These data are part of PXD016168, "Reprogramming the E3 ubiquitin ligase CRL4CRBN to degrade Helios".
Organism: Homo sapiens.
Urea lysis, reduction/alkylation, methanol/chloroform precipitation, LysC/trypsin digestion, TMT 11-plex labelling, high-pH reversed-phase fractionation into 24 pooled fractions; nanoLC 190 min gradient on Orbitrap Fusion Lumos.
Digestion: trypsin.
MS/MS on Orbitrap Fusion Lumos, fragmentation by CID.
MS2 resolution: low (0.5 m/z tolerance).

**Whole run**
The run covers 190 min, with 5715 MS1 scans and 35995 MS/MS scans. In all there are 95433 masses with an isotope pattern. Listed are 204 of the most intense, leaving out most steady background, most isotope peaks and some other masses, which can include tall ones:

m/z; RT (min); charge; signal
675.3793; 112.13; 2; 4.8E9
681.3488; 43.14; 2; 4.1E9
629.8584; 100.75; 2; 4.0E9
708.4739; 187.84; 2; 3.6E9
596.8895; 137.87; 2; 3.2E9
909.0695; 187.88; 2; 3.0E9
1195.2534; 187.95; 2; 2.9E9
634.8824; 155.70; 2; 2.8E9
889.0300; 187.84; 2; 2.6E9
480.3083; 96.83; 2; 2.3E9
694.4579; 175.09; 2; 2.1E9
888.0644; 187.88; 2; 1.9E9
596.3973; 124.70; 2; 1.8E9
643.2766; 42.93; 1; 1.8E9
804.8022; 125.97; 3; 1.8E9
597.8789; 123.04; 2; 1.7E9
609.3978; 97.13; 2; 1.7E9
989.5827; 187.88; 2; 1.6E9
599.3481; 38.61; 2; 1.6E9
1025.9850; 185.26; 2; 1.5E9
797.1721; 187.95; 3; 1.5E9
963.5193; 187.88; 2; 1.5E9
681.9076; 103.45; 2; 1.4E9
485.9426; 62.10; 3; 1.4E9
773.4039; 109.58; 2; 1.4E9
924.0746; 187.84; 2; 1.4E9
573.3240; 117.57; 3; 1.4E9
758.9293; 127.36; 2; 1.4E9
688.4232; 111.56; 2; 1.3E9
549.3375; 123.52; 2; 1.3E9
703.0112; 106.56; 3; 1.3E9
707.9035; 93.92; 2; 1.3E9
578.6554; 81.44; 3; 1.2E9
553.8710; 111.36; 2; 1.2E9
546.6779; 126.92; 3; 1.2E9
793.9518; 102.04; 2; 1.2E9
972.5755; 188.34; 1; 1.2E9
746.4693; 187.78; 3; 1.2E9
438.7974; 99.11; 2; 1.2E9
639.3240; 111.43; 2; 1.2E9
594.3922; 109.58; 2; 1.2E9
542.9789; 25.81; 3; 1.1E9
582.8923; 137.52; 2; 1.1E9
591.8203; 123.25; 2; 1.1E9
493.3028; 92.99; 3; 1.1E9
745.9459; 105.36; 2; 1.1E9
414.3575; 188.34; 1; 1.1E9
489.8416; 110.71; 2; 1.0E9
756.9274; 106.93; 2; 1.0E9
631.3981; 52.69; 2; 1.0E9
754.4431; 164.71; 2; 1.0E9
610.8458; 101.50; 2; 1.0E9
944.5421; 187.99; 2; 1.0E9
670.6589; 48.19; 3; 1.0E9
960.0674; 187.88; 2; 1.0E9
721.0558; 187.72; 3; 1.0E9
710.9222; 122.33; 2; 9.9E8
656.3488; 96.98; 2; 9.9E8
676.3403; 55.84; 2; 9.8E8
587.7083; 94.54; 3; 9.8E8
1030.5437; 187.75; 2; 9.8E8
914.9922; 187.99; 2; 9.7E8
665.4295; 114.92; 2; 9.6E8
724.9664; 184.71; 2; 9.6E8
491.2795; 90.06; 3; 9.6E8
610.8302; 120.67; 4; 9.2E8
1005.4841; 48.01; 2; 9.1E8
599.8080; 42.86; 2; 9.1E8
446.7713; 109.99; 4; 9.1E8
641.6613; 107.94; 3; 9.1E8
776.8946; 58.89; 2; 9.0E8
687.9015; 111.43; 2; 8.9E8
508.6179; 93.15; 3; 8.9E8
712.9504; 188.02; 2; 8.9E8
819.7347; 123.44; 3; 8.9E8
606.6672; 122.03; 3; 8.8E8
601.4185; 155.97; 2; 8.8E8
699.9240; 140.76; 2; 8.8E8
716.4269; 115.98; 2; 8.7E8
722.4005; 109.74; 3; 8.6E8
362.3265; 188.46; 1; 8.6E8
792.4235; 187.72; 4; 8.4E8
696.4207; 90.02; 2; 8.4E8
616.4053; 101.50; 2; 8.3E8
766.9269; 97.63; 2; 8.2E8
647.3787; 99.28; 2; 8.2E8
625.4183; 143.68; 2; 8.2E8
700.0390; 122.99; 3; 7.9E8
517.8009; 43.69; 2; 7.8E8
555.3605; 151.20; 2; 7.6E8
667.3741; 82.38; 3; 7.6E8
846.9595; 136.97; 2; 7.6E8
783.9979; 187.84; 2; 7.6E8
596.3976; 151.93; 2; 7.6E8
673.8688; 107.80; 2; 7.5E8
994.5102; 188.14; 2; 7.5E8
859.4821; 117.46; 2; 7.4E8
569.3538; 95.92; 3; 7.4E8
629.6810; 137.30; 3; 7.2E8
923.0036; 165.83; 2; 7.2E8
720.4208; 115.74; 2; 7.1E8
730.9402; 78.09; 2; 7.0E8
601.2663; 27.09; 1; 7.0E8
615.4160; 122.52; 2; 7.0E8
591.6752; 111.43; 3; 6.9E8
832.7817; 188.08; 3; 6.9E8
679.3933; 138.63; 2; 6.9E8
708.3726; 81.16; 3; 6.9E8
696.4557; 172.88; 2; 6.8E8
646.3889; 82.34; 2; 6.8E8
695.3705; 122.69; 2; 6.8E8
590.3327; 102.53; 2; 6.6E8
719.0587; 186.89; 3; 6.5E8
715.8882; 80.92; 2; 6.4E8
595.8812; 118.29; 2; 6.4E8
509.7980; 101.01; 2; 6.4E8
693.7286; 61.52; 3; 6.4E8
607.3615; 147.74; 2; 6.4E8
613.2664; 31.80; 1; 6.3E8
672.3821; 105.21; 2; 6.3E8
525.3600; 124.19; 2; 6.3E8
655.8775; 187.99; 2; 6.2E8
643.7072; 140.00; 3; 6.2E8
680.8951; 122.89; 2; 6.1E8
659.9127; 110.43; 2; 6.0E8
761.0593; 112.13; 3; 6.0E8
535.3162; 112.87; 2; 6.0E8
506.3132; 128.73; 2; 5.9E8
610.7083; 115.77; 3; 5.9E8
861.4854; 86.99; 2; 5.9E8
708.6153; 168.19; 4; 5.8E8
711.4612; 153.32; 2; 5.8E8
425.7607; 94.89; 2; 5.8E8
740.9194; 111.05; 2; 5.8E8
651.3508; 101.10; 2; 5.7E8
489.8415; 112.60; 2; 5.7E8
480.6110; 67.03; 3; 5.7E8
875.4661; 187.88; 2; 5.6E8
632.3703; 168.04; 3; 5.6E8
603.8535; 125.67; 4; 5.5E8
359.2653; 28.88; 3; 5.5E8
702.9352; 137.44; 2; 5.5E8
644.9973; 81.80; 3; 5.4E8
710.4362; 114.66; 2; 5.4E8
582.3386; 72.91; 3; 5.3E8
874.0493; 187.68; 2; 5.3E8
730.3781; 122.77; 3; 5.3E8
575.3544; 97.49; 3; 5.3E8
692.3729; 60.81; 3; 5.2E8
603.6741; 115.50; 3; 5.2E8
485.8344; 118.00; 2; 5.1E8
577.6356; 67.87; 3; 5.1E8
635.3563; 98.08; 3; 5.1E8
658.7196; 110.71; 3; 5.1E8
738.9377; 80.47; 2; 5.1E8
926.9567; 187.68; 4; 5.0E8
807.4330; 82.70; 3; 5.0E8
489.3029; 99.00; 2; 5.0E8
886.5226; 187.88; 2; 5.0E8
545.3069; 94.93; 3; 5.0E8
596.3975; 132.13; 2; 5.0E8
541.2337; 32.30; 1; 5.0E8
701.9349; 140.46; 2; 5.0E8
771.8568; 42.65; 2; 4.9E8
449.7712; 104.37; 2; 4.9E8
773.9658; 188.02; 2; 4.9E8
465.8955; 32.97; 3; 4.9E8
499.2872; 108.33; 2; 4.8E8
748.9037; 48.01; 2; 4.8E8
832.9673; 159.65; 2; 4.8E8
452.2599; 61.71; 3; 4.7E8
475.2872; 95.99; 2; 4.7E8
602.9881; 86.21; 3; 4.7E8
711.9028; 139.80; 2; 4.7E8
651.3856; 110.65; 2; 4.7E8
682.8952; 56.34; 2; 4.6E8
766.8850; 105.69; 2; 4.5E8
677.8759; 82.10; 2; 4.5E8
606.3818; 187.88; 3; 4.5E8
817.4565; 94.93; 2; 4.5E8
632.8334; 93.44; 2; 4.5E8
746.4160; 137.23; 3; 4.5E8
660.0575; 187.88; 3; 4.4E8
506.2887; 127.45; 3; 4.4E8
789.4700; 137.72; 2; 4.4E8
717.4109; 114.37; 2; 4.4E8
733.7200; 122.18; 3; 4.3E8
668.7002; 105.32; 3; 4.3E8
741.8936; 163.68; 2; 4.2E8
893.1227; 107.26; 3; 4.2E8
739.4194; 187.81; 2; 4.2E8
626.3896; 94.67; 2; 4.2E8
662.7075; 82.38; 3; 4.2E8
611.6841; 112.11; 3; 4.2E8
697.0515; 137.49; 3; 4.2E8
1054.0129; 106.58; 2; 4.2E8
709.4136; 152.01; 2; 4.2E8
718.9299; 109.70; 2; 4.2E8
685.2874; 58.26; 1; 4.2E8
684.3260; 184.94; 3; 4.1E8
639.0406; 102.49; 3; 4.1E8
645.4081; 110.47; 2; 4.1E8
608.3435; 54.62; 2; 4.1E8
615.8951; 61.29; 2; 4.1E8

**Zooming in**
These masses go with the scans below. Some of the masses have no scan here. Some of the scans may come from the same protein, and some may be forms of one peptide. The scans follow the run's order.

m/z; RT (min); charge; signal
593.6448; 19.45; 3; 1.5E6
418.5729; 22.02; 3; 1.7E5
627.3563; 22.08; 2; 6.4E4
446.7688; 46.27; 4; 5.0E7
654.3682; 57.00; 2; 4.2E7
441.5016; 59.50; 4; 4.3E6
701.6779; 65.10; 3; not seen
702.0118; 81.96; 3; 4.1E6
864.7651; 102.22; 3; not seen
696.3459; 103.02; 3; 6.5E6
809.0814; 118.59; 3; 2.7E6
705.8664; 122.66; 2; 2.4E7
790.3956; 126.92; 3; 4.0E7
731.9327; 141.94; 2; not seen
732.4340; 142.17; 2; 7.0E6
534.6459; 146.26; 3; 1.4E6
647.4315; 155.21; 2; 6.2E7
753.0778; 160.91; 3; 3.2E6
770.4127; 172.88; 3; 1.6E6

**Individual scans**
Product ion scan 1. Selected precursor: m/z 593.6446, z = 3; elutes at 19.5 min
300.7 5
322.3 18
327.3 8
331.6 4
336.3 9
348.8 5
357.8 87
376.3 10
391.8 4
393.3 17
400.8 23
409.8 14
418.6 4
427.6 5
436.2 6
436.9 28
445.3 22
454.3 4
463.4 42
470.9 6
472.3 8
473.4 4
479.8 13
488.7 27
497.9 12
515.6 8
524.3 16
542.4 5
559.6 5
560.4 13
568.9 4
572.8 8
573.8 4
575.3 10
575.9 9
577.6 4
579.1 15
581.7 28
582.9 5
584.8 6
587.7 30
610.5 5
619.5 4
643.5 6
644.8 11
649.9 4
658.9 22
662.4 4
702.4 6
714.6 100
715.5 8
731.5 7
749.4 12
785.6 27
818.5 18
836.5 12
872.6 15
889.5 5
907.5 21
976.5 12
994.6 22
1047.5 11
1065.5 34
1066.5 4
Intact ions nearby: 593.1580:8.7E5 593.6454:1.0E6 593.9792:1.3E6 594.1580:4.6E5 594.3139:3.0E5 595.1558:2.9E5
Peaks accounted for: 376.3 y1 +K(+229.16), 463.4 y2 +S, 560.4 y3 +P, 643.5 y4 +T(-18.01), 322.3 y4(2+), 714.6 y5 +A, 357.8 y5(2+), 785.6 y6 +A, 393.3 y6(2+), 872.6 y7 +S, 436.9 y7(2+), 472.3 y8(2+) +A, 559.6 y10(2+) +SS, 575.3 b3 +(+229.16)-ETD, 662.4 b4 +S, 749.4 b5 +S, 836.5 b6 +S, 907.5 b7 +A, 454.3 b7(2+), 994.6 b8 +S, 497.9 b8(2+), 1065.5 b9 +A, 568.9 b10(2+) +A, 610.5 b11(2+) +T(-18.01), 658.9 b12(2+) +P, 542.4 y3-H2O, 731.5 b5-H2O, 818.5 b6-H2O, 889.5 b7-H2O, 976.5 b8-H2O, 1047.5 b9-H2O, 524.3 b9-H2O(2+), 649.9 b12-H2O(2+), 445.3 b7-H2O(2+) or y2-H2O, 587.7 precursor-H2O(3+), 715.5 y5+i, 1066.5 b9+i
Top candidate: (+229.16)-ETDSSSASAAT(-18.01)PSK(+229.16)
Confidence: 80%
Also possible: (+229.16)-ETDSSSASAATPS(-18.01)K(+229.16) (prob. 10%)

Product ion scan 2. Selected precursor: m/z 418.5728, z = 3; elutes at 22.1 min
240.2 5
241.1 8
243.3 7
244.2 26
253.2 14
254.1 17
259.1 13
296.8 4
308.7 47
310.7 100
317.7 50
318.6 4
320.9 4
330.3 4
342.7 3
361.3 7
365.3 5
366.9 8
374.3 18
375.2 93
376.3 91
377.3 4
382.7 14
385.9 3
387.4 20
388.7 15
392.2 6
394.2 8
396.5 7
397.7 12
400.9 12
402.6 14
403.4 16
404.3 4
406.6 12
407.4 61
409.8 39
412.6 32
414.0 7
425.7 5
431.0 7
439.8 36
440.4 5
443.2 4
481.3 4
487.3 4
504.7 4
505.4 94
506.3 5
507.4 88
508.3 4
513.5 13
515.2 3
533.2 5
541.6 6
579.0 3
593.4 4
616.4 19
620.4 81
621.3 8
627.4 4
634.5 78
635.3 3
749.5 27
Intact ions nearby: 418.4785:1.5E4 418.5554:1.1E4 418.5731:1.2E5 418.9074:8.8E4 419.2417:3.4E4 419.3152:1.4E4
Peaks accounted for: 376.3 y1 +K(+229.16), 505.4 y2 +E, 253.2 y2(2+), 634.5 y3 +E, 317.7 y3(2+), 374.3 y4(2+) +L, 394.2 b3 +HQQ, 507.4 b4 +L, 254.1 b4(2+), 620.4 b5 +L, 310.7 b5(2+), 749.5 b6 +E, 375.2 b6(2+), 439.8 b7(2+) +E, 616.4 y3-H2O, 412.6 precursor-H2O(3+), 506.3 y2+i, 508.3 b4+i, 621.3 b5+i, 635.3 y3+i
Top candidate: HQQLLEEK(+229.16)
Confidence: 98%

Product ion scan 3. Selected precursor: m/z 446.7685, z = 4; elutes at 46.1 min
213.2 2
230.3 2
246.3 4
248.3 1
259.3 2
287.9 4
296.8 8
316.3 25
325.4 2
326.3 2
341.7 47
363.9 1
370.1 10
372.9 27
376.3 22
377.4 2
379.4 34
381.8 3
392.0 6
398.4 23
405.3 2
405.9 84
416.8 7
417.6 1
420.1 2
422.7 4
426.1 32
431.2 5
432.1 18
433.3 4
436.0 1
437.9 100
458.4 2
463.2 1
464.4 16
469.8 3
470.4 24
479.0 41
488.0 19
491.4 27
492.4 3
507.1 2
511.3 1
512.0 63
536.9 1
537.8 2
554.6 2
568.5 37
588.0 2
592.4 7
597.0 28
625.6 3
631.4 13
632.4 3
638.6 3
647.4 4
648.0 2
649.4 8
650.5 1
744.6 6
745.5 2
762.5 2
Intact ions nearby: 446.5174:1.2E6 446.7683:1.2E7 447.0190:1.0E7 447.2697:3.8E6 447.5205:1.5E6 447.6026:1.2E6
Peaks accounted for: no assignments
Top candidate: no confident match

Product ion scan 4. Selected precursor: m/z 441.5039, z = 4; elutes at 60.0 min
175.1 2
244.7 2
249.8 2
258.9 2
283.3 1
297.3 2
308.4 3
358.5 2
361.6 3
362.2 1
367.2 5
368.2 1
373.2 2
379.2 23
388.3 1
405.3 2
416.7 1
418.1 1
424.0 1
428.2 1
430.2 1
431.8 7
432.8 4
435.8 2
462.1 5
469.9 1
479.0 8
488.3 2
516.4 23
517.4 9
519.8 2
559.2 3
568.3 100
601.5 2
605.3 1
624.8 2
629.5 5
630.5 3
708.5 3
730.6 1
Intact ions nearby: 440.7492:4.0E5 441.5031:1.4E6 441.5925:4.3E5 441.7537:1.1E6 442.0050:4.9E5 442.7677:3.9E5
Peaks accounted for: 462.1 y7(2+), 308.4 y7(3+), 568.3 y9(2+) +PD, 379.2 y9(3+), 516.4 b3 +(+229.16)-GTQ, 629.5 b4 +I, 367.2 y3-H2O, 708.5 b5-H2O, 488.3 a3, 368.2 y3-H2O+i, 517.4 b3+i, 630.5 b4+i
Top candidate: (+229.16)-GTQIPDHFRPPLR
Confidence: 85%

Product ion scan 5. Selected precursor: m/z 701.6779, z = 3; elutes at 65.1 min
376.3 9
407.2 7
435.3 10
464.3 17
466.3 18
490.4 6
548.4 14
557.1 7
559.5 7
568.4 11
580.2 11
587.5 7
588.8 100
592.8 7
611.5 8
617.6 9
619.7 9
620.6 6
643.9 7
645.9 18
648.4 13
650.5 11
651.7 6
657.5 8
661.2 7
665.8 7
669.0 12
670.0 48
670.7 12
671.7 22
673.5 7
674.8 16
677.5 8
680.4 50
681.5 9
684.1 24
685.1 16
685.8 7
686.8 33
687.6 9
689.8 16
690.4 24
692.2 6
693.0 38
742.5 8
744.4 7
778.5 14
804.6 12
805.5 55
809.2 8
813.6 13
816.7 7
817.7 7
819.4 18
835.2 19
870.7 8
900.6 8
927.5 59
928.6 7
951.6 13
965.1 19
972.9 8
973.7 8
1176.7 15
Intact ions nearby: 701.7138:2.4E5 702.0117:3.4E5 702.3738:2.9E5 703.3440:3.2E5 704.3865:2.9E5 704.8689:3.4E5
Peaks accounted for: 435.3 y3 +MER, 548.4 y4 +L, 804.6 y6 +QQ, 951.6 y7 +M(+15.99), 1176.7 y9 +PQ, 588.8 y9(2+), 645.9 y10(2+) +N, 611.5 b3 +(+229.16)-HMI, 742.5 b4 +M, 813.6 b5 +A, 927.5 b6 +N, 464.3 b6(2+), 650.5 b9(2+) +PQM(+15.99), 778.5 b11(2+) +QQ, 835.2 b12(2+) +L, 900.6 b13(2+) +M, 965.1 b14(2+) +E, 928.6 b6+i
Top candidate: (+229.16)-HMIMANPQM(+15.99)QQLMER
Confidence: 99%

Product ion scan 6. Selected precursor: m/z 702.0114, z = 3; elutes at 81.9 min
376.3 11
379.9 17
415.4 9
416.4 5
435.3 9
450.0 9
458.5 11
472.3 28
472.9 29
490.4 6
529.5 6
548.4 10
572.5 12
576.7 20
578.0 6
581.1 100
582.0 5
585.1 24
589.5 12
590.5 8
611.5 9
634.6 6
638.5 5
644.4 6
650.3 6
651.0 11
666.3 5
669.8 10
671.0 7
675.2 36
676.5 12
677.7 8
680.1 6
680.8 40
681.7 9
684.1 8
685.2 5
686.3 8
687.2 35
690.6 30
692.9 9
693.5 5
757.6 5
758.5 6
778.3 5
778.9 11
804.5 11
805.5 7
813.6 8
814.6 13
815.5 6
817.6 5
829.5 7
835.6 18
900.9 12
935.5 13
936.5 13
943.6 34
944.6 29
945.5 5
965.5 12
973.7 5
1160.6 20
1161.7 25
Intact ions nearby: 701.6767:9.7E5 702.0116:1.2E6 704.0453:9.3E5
Peaks accounted for: 435.3 y3 +MER, 548.4 y4 +L, 676.5 y5 +Q, 804.5 y6 +Q, 935.5 y7 +M, 1160.6 y9 +PQ, 581.1 y9(2+), 611.5 b3 +(+229.16)-HMI, 758.5 b4 +M(+15.99), 379.9 b4(2+), 829.5 b5 +A, 415.4 b5(2+), 943.6 b6 +N, 472.3 b6(2+), 585.1 b8(2+) +PQ, 650.3 b9(2+) +M, 900.9 b13(2+)
Top candidate: (+229.16)-HMIM(+15.99)ANPQMQQLMER at M+1
Confidence: 50%
Also possible: (+229.16)-HM(+15.99)IMANPQMQQLMER at M+1 (prob. 20%); (+229.16)-HMIM(+15.99)AN(+0.98)PQMQQLMER (prob. 15%); (+229.16)-HMIM(+15.99)ANPQ(+0.98)MQQLMER (prob. 5%)

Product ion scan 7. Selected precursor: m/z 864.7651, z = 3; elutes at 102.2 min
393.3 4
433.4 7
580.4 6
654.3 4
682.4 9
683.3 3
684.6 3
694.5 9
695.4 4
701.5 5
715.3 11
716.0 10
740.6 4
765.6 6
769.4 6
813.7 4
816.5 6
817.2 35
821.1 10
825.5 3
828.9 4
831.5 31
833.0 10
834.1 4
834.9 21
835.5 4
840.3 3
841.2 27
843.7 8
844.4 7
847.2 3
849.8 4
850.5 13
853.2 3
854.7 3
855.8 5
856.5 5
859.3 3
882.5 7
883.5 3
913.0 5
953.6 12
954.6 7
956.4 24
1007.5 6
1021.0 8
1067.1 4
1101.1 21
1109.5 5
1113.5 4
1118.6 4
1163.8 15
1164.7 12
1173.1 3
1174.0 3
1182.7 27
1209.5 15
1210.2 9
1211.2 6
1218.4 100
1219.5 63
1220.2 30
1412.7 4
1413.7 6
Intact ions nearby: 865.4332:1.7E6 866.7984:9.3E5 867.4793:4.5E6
Peaks accounted for: 433.4 y2 +GK(+229.16), 580.4 y3 +F, 694.5 y4 +N, 765.6 y5 +A, 953.6 y7 +ST, 1163.8 y9 +PL, 740.6 y11(2+) +C(+57.02)R, 956.4 y15(2+), 393.3 b1 +(+229.16)-Y, 682.4 b3 +C(+57.02)E, 769.4 b4 +S, 882.5 b5 +L, 1113.5 b7 +AC(+57.02), 715.3 b9(2+) +C(+57.02)R, 1412.7 b9-NH3, 654.3 a3, 683.3 b3+i, 695.4 y4+i, 883.5 b5+i, 954.6 y7+i, 1164.7 y9+i
Top candidate: (+229.16)-YC(+57.02)ESLAC(+57.02)C(+57.02)RPLSTANFGK(+229.16)
Confidence: 99%

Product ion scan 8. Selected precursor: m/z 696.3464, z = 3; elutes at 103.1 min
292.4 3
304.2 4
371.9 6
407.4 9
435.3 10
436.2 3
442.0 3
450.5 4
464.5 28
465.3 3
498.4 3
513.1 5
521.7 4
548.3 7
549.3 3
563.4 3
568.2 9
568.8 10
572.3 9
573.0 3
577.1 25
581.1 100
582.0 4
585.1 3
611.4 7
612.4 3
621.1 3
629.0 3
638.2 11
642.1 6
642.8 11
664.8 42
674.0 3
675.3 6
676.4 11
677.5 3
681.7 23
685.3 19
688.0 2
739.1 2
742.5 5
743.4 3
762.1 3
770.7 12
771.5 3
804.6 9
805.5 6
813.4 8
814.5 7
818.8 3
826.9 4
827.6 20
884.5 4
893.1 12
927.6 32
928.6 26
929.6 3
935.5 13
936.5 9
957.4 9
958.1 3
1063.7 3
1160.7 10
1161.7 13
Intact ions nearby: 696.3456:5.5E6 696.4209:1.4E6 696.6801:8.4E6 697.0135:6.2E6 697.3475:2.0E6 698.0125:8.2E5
Compared with scan 5, this peptide measures about 15.99 Da lighter. Shared peaks include scan 5's b3, b4, b5, b6, b6(2+), y3, y4 and y6. Moved by the same mass, divided by the ion's charge: scan 5's b11(2+) to 770.7, b12(2+) to 826.9, b14(2+) to 957.4, y7 to 935.5, y9 to 1160.7.
Peaks accounted for: 304.2 y2 +ER, 435.3 y3 +M, 548.3 y4 +L, 676.4 y5 +Q, 804.6 y6 +Q, 935.5 y7 +M, 1063.7 y8 +Q, 1160.7 y9 +P, 581.1 y9(2+), 638.2 y10(2+) +N, 739.1 y12(2+) +MA, 498.4 b2 +(+229.16)-HM, 611.4 b3 +I, 742.5 b4 +M, 813.4 b5 +A, 407.4 b5(2+), 927.6 b6 +N, 464.5 b6(2+), 513.1 b7(2+) +P, 577.1 b8(2+) +Q, 770.7 b11(2+) +MQQ, 826.9 b12(2+) +L, 957.4 b14(2+) +ME, 436.2 y3+i, 549.3 y4+i, 612.4 b3+i, 677.5 y5+i, 743.4 b4+i, 805.5 y6+i, 936.5 y7+i
Top candidate: (+229.16)-HMIMANPQMQQLMER
Confidence: 99%

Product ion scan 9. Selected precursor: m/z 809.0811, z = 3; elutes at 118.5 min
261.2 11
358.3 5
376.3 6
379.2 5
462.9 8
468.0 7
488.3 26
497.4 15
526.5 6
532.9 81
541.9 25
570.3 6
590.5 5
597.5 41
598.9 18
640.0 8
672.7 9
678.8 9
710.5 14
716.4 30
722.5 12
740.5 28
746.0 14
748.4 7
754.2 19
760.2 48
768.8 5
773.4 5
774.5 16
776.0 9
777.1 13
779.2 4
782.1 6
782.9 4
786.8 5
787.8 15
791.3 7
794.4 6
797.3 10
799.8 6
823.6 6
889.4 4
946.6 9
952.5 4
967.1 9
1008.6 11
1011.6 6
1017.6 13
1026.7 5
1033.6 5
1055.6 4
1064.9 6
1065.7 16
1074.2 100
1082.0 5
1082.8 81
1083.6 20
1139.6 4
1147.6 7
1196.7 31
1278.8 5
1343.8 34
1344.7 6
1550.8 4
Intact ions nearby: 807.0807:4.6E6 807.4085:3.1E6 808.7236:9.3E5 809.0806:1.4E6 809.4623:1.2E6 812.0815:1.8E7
Peaks accounted for: 261.2 y2 +LE, 774.5 y7, 889.4 y8 +D, 946.6 y9 +G, 1033.6 y10 +S, 1147.6 y11 +N, 1343.8 y13 +PV, 358.3 b1 +(+229.16)-Q, 526.5 b3 +PA, 597.5 b4 +A, 823.6 b6 +PE, 462.9 b7(2+) +T, 1011.6 b8 +S, 1082.8 b9 +A, 541.9 b9(2+), 1278.8 b11 +PV, 640.0 b11(2+), 740.5 b13(2+) +NS, 1026.7 b19(2+), 1139.6 b21(2+) +IL, 1065.7 b9-NH3, 760.2 b14-H2O(2+), 967.1 b18-H2O(2+), 1017.6 b19-H2O(2+), 1074.2 b20-H2O(2+), 1083.6 b9+i, 1344.7 y13+i
Top candidate: (+229.16)-QPAAPETSAPVNSGDPTTTILE
Confidence: 99%

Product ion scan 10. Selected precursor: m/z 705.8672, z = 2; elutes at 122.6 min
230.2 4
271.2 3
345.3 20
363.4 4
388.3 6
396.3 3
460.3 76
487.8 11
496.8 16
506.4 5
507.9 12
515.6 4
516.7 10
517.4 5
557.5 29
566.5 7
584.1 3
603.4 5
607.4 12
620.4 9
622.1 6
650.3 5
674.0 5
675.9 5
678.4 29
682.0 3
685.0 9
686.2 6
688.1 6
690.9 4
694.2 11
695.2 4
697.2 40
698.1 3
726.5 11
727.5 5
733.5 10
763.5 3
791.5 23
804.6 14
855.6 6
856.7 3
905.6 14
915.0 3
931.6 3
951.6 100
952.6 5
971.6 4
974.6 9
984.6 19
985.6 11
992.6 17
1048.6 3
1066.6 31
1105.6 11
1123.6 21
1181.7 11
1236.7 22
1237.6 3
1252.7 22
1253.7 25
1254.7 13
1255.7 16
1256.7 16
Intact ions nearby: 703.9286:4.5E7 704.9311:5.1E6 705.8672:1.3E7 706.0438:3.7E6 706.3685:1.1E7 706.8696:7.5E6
Peaks accounted for: 506.4 y4, 620.4 y5 +N, 733.5 y6 +L, 804.6 y7 +A, 951.6 y8 +F, 1066.6 y9 +D, 345.3 b1 +(+229.16)-D, 460.3 b2 +D, 607.4 b3 +F, 678.4 b4 +A, 791.5 b5 +L, 905.6 b6 +N, 992.6 b7 +S, 1123.6 b8 +M, 1236.7 b9 +L, 271.2 y2-NH3, 603.4 y5-NH3, 1048.6 y9-H2O, 974.6 b7-H2O, 1105.6 b8-H2O, 763.5 a5, 697.2 precursor-H2O(2+), 952.6 y8+i, 1237.6 b9+i
Top candidate: (+229.16)-DDFALNSMLR
Confidence: 99%

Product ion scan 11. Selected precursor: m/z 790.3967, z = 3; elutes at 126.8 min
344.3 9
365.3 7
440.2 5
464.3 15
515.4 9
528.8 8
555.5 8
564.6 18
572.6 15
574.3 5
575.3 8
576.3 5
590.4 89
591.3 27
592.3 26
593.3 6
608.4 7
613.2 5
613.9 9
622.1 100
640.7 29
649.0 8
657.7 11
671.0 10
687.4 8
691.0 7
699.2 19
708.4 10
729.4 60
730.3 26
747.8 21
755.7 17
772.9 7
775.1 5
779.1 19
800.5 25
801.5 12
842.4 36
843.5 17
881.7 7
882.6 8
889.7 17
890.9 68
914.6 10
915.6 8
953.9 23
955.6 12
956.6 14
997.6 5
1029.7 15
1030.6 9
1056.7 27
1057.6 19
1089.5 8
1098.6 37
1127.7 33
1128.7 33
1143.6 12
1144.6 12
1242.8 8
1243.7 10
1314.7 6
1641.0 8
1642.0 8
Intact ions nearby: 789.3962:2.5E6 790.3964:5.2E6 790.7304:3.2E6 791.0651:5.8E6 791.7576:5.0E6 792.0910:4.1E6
Peaks accounted for: 464.3 y4, 592.3 y5 +Q, 729.4 y6 +H, 365.3 y6(2+), 842.4 y7 +L, 955.6 y8 +L, 1056.7 y9 +T, 528.8 y9(2+), 1127.7 y10 +A, 564.6 y10(2+), 613.9 y11(2+) +V, 671.0 y12(2+) +N, 890.9 y16(2+), 344.3 b1 +(+229.16)-N, 590.4 b3 +MD, 687.4 b4 +P, 800.5 b5 +L, 914.6 b6 +N, 1029.7 b7 +D, 515.4 b7(2+), 1143.6 b8 +N, 572.6 b8(2+), 1242.8 b9 +V, 622.1 b9(2+), 657.7 b10(2+) +A, 1641.0 b13 +TLL, 889.7 b14(2+) +H, 953.9 b15(2+) +Q, 574.3 y5-H2O, 575.3 y5-NH3, 555.5 y10-H2O(2+), 881.7 y16-H2O(2+), 699.2 b11-H2O(2+), 755.7 b12-H2O(2+), 591.3 b3+i, 593.3 y5+i, 730.3 y6+i, 801.5 b5+i, 843.5 y7+i, 1030.6 b7+i, 1057.6 y9+i, 1642.0 b13+i
Top candidate: (+229.16)-NMDPLNDNVATLLHQSSDR
Confidence: 99%

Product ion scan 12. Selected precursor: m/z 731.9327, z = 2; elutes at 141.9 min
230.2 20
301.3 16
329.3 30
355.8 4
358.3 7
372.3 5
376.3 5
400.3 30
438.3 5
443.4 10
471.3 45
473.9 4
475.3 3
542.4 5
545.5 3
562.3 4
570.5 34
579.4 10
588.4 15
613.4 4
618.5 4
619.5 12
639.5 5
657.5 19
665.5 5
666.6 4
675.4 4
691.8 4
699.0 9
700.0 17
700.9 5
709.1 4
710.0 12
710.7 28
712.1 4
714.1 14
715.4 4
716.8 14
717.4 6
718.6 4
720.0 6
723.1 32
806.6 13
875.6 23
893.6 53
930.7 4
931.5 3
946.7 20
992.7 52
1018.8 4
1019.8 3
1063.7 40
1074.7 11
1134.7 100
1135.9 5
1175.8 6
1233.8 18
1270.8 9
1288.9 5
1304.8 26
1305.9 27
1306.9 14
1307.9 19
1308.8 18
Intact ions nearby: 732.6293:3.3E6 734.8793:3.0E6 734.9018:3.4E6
Peaks accounted for: 588.4 y5, 806.6 y7 +AF, 893.6 y8 +S, 992.7 y9 +V, 1063.7 y10 +A, 1134.7 y11 +A, 329.3 b1 +(+229.16)-V, 400.3 b2 +A, 471.3 b3 +A, 570.5 b4 +V, 657.5 b5 +S, 875.6 b7 +AF, 946.7 b8 +A, 1074.7 b9 +Q, 1175.8 b10 +T, 1288.9 b11 +L, 717.4 y6-H2O, 639.5 b5-H2O, 1270.8 b11-H2O, 301.3 a1, 443.4 a3, 542.4 a4, 723.1 precursor-H2O(2+), 1135.9 y11+i
Top candidate: (+229.16)-VAAVSAFAQTLR
Confidence: 99%

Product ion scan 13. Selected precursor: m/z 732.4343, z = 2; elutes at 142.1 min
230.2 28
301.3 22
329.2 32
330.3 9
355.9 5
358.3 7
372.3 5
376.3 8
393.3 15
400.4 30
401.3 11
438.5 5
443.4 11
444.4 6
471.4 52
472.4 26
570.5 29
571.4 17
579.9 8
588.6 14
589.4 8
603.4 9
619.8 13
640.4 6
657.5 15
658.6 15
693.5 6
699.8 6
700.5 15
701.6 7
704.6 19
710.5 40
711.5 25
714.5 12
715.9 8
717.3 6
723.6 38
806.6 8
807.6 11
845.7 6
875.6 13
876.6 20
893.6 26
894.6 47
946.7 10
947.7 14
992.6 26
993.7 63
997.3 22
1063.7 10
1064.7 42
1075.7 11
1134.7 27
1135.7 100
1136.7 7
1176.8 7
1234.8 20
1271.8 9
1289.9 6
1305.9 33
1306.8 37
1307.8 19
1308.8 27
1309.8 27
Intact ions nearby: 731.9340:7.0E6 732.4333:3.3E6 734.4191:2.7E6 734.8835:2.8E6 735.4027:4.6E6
Peaks accounted for: 806.6 y7, 893.6 y8 +S, 992.6 y9 +V, 1063.7 y10 +A, 1134.7 y11 +A, 329.2 b1 +(+229.16)-V, 400.4 b2 +A, 471.4 b3 +A, 570.5 b4 +V, 657.5 b5 +S, 875.6 b7 +AF, 946.7 b8 +A, 876.6 y8-NH3, 640.4 b5-NH3, 710.5 b6-H2O, 1271.8 b11-NH3, 301.3 a1, 443.4 a3, 700.5 a6, 401.3 b2+i
Top candidate: (+229.16)-VAAVSAFAQTLR at M+1
Confidence: 85%
Also possible: (+229.16)-VAAVSAFAQ(+0.98)TLR (prob. 10%)

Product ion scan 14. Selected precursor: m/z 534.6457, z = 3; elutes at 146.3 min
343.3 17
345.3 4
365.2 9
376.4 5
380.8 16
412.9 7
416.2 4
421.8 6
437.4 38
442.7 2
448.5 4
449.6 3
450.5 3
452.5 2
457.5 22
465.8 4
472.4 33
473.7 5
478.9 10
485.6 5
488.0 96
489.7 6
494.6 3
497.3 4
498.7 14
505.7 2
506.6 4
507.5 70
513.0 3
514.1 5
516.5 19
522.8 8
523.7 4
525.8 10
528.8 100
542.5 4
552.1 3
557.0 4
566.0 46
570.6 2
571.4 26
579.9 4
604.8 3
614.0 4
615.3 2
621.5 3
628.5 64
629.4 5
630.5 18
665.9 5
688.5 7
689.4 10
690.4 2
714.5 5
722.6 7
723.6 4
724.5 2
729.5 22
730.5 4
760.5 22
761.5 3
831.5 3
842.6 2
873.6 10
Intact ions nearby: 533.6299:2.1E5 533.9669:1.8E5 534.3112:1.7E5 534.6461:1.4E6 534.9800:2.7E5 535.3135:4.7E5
Peaks accounted for: 343.3 y3 +PAR, 472.4 y4 +Q(+0.98), 571.4 y5 +V, 628.5 y6 +G, 729.5 y7 +T, 365.2 y7(2+), 842.6 y8 +L, 421.8 y8(2+), 457.5 y9(2+) +A, 542.5 b3 +(+229.16)-AQL, 689.4 b4 +F, 760.5 b5 +A, 380.8 b5(2+), 873.6 b6 +L, 437.4 b6(2+), 488.0 b7(2+) +T, 516.5 b8(2+) +G, 566.0 b9(2+) +V, 630.5 b10(2+) +Q(+0.98), 478.9 b7-H2O(2+), 507.5 b8-H2O(2+), 528.8 precursor-H2O(3+), 629.4 y6+i, 690.4 b4+i, 730.5 y7+i, 761.5 b5+i
Top candidate: (+229.16)-AQLFALTGVQ(+0.98)PAR
Confidence: 99%

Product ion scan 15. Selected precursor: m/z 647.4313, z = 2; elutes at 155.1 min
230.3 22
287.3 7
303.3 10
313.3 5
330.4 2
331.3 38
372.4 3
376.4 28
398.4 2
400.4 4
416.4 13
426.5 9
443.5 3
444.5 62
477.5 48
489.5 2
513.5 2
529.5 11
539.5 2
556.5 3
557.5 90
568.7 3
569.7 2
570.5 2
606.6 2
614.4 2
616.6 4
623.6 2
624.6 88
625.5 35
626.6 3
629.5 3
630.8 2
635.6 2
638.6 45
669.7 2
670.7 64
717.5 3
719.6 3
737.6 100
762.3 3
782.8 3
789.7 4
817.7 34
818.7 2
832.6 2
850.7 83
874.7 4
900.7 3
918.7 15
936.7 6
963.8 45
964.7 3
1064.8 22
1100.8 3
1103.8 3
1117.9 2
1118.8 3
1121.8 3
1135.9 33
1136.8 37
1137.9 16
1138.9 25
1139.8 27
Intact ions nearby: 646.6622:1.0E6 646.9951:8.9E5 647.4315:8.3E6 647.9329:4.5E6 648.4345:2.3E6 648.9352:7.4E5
Peaks accounted for: 376.4 y1 +K(+229.16), 477.5 y2 +T, 624.6 y3 +F, 737.6 y4 +L, 850.7 y5 +I, 963.8 y6 +I, 331.3 b1 +(+229.16)-T, 444.5 b2 +I, 557.5 b3 +I, 670.7 b4 +L, 817.7 b5 +F, 918.7 b6 +T, 606.6 y3-H2O, 719.6 y4-H2O, 832.6 y5-H2O, 426.5 b2-H2O, 539.5 b3-H2O, 900.7 b6-H2O, 303.3 a1, 416.4 a2, 529.5 a3, 789.7 a5, 638.6 precursor-H2O(2+), 625.5 y3+i, 818.7 b5+i, 964.7 y6+i
Top candidate: (+229.16)-TIILFTK(+229.16)
Confidence: 99%

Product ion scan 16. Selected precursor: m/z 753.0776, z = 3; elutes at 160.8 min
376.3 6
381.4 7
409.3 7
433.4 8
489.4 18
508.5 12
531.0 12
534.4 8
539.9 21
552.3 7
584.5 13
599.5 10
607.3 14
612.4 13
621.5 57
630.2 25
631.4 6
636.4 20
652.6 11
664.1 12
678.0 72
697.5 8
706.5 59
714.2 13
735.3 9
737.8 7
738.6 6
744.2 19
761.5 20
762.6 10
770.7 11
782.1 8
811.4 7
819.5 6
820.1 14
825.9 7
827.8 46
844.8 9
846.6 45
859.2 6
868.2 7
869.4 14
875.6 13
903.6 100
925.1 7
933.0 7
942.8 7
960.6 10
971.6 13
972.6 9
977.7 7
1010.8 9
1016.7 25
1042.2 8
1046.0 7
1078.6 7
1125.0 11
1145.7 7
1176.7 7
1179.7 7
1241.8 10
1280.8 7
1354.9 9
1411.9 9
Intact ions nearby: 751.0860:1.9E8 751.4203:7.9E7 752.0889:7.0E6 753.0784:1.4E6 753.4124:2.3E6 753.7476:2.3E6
Peaks accounted for: 409.3 y3 +AYR, 508.5 y4 +V, 636.4 y5 +Q, 846.6 y7 +PL, 903.6 y8 +G, 1016.7 y9 +L, 1179.7 y10 +Y, 1280.8 y11 +T, 735.3 b4, 977.7 b6 +LE, 489.4 b6(2+), 1078.6 b7 +T, 539.9 b7(2+), 1241.8 b8 +Y, 621.5 b8(2+), 1354.9 b9 +L, 678.0 b9(2+), 1411.9 b10 +G, 706.5 b10(2+), 811.4 b12(2+) +PL, 875.6 b13(2+) +Q, 925.1 b14(2+) +V, 1042.2 b16(2+) +AY, 612.4 b8-H2O(2+), 697.5 b10-H2O(2+), 960.6 b15(2+) or b6-NH3
Top candidate: (+229.16)-REYGLETYLGPLQVAYR
Confidence: 99%

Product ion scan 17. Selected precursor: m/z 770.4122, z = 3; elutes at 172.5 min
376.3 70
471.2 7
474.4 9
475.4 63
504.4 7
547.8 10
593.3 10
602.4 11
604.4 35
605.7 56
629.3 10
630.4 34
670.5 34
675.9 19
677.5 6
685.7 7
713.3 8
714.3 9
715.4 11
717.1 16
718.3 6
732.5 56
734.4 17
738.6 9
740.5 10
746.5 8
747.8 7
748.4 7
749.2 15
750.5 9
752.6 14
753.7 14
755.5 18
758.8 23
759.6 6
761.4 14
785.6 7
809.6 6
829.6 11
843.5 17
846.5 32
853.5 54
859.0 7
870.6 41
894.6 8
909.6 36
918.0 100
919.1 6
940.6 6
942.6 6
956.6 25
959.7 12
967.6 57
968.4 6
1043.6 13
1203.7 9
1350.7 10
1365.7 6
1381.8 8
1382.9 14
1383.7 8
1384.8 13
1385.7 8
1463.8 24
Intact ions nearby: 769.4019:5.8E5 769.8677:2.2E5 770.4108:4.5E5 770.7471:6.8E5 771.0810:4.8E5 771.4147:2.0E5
Peaks accounted for: 376.3 y1 +K(+229.16), 475.4 y2 +V, 604.4 y3 +E, 732.5 y4 +Q, 846.5 y5 +N, 959.7 y6 +I, 677.5 y9(2+) +SC(+57.02)F, 734.4 y10(2+) +L, 714.3 b4, 843.5 b5 +Q(+0.98), 956.6 b6 +L, 1043.6 b7 +S, 1203.7 b8 +C(+57.02), 602.4 b8(2+), 1350.7 b9 +F, 675.9 b9(2+), 1463.8 b10 +I, 853.5 b12(2+) +NQ, 918.0 b13(2+) +E, 967.6 b14(2+) +V, 715.4 y4-NH3, 829.6 y5-NH3, 942.6 y6-NH3, 593.3 b8-H2O(2+)
Top candidate: (+229.16)-ENQLQ(+0.98)LSC(+57.02)FINQEVK(+229.16)
Confidence: 55%
Also possible: (+229.16)-ENQ(+0.98)LQLSC(+57.02)FINQEVK(+229.16) (prob. 35%); (+229.16)-EN(+0.98)QLQLSC(+57.02)FINQEVK(+229.16) (prob. 5%)

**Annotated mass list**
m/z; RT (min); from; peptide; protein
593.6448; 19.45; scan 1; (+229.16)-ETDSSSASAAT(-18.01)PSK(+229.16) (site uncertain); USP14
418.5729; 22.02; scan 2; HQQLLEEK(+229.16); MYH10
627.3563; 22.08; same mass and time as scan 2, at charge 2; HQQLLEEK(+229.16); MYH10
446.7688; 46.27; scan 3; unknown; -
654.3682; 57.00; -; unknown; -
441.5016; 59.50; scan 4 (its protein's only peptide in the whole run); (+229.16)-GTQIPDHFRPPLR; FBRS (rests on one peptide)
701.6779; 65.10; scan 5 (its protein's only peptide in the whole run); (+229.16)-HMIMANPQM(+15.99)QQLMER; UBQLN4 (rests on one peptide)
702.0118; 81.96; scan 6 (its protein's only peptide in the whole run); (+229.16)-HMIM(+15.99)ANPQMQQLMER at M+1 (modification uncertain); UBQLN4 (rests on one peptide)
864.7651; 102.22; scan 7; (+229.16)-YC(+57.02)ESLAC(+57.02)C(+57.02)RPLSTANFGK(+229.16); RFX5
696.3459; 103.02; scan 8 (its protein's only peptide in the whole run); (+229.16)-HMIMANPQMQQLMER; UBQLN4 (rests on one peptide)
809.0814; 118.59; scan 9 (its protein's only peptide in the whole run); (+229.16)-QPAAPETSAPVNSGDPTTTILE; YBX2 (rests on one peptide)
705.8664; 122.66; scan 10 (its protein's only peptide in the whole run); (+229.16)-DDFALNSMLR; YJU2B (rests on one peptide)
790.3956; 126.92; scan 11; (+229.16)-NMDPLNDNVATLLHQSSDR; MYH10
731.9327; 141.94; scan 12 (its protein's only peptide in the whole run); (+229.16)-VAAVSAFAQTLR; RFX3 (rests on one peptide)
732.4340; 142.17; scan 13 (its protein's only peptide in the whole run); (+229.16)-VAAVSAFAQTLR at M+1; RFX3 (rests on one peptide)
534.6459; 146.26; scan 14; (+229.16)-AQLFALTGVQ(+0.98)PAR; USP14
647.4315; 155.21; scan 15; (+229.16)-TIILFTK(+229.16); IPO11
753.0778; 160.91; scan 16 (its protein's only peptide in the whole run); (+229.16)-REYGLETYLGPLQVAYR; GFM2 (rests on one peptide)
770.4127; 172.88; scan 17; (+229.16)-ENQLQ(+0.98)LSC(+57.02)FINQEVK(+229.16) (site uncertain); USP14

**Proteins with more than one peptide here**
- Scans 1, 14 and 17: 3 peptides of Ubiquitin carboxyl-terminal hydrolase 14 (USP14, P54578). These scans cover residues 31-43, 225-238 and 270-284 of its 494 residues.
- Scans 2 and 11: 2 peptides of Myosin-10 (MYH10, P35580). These scans cover residues 595-613 and 882-889 of its 1976 residues.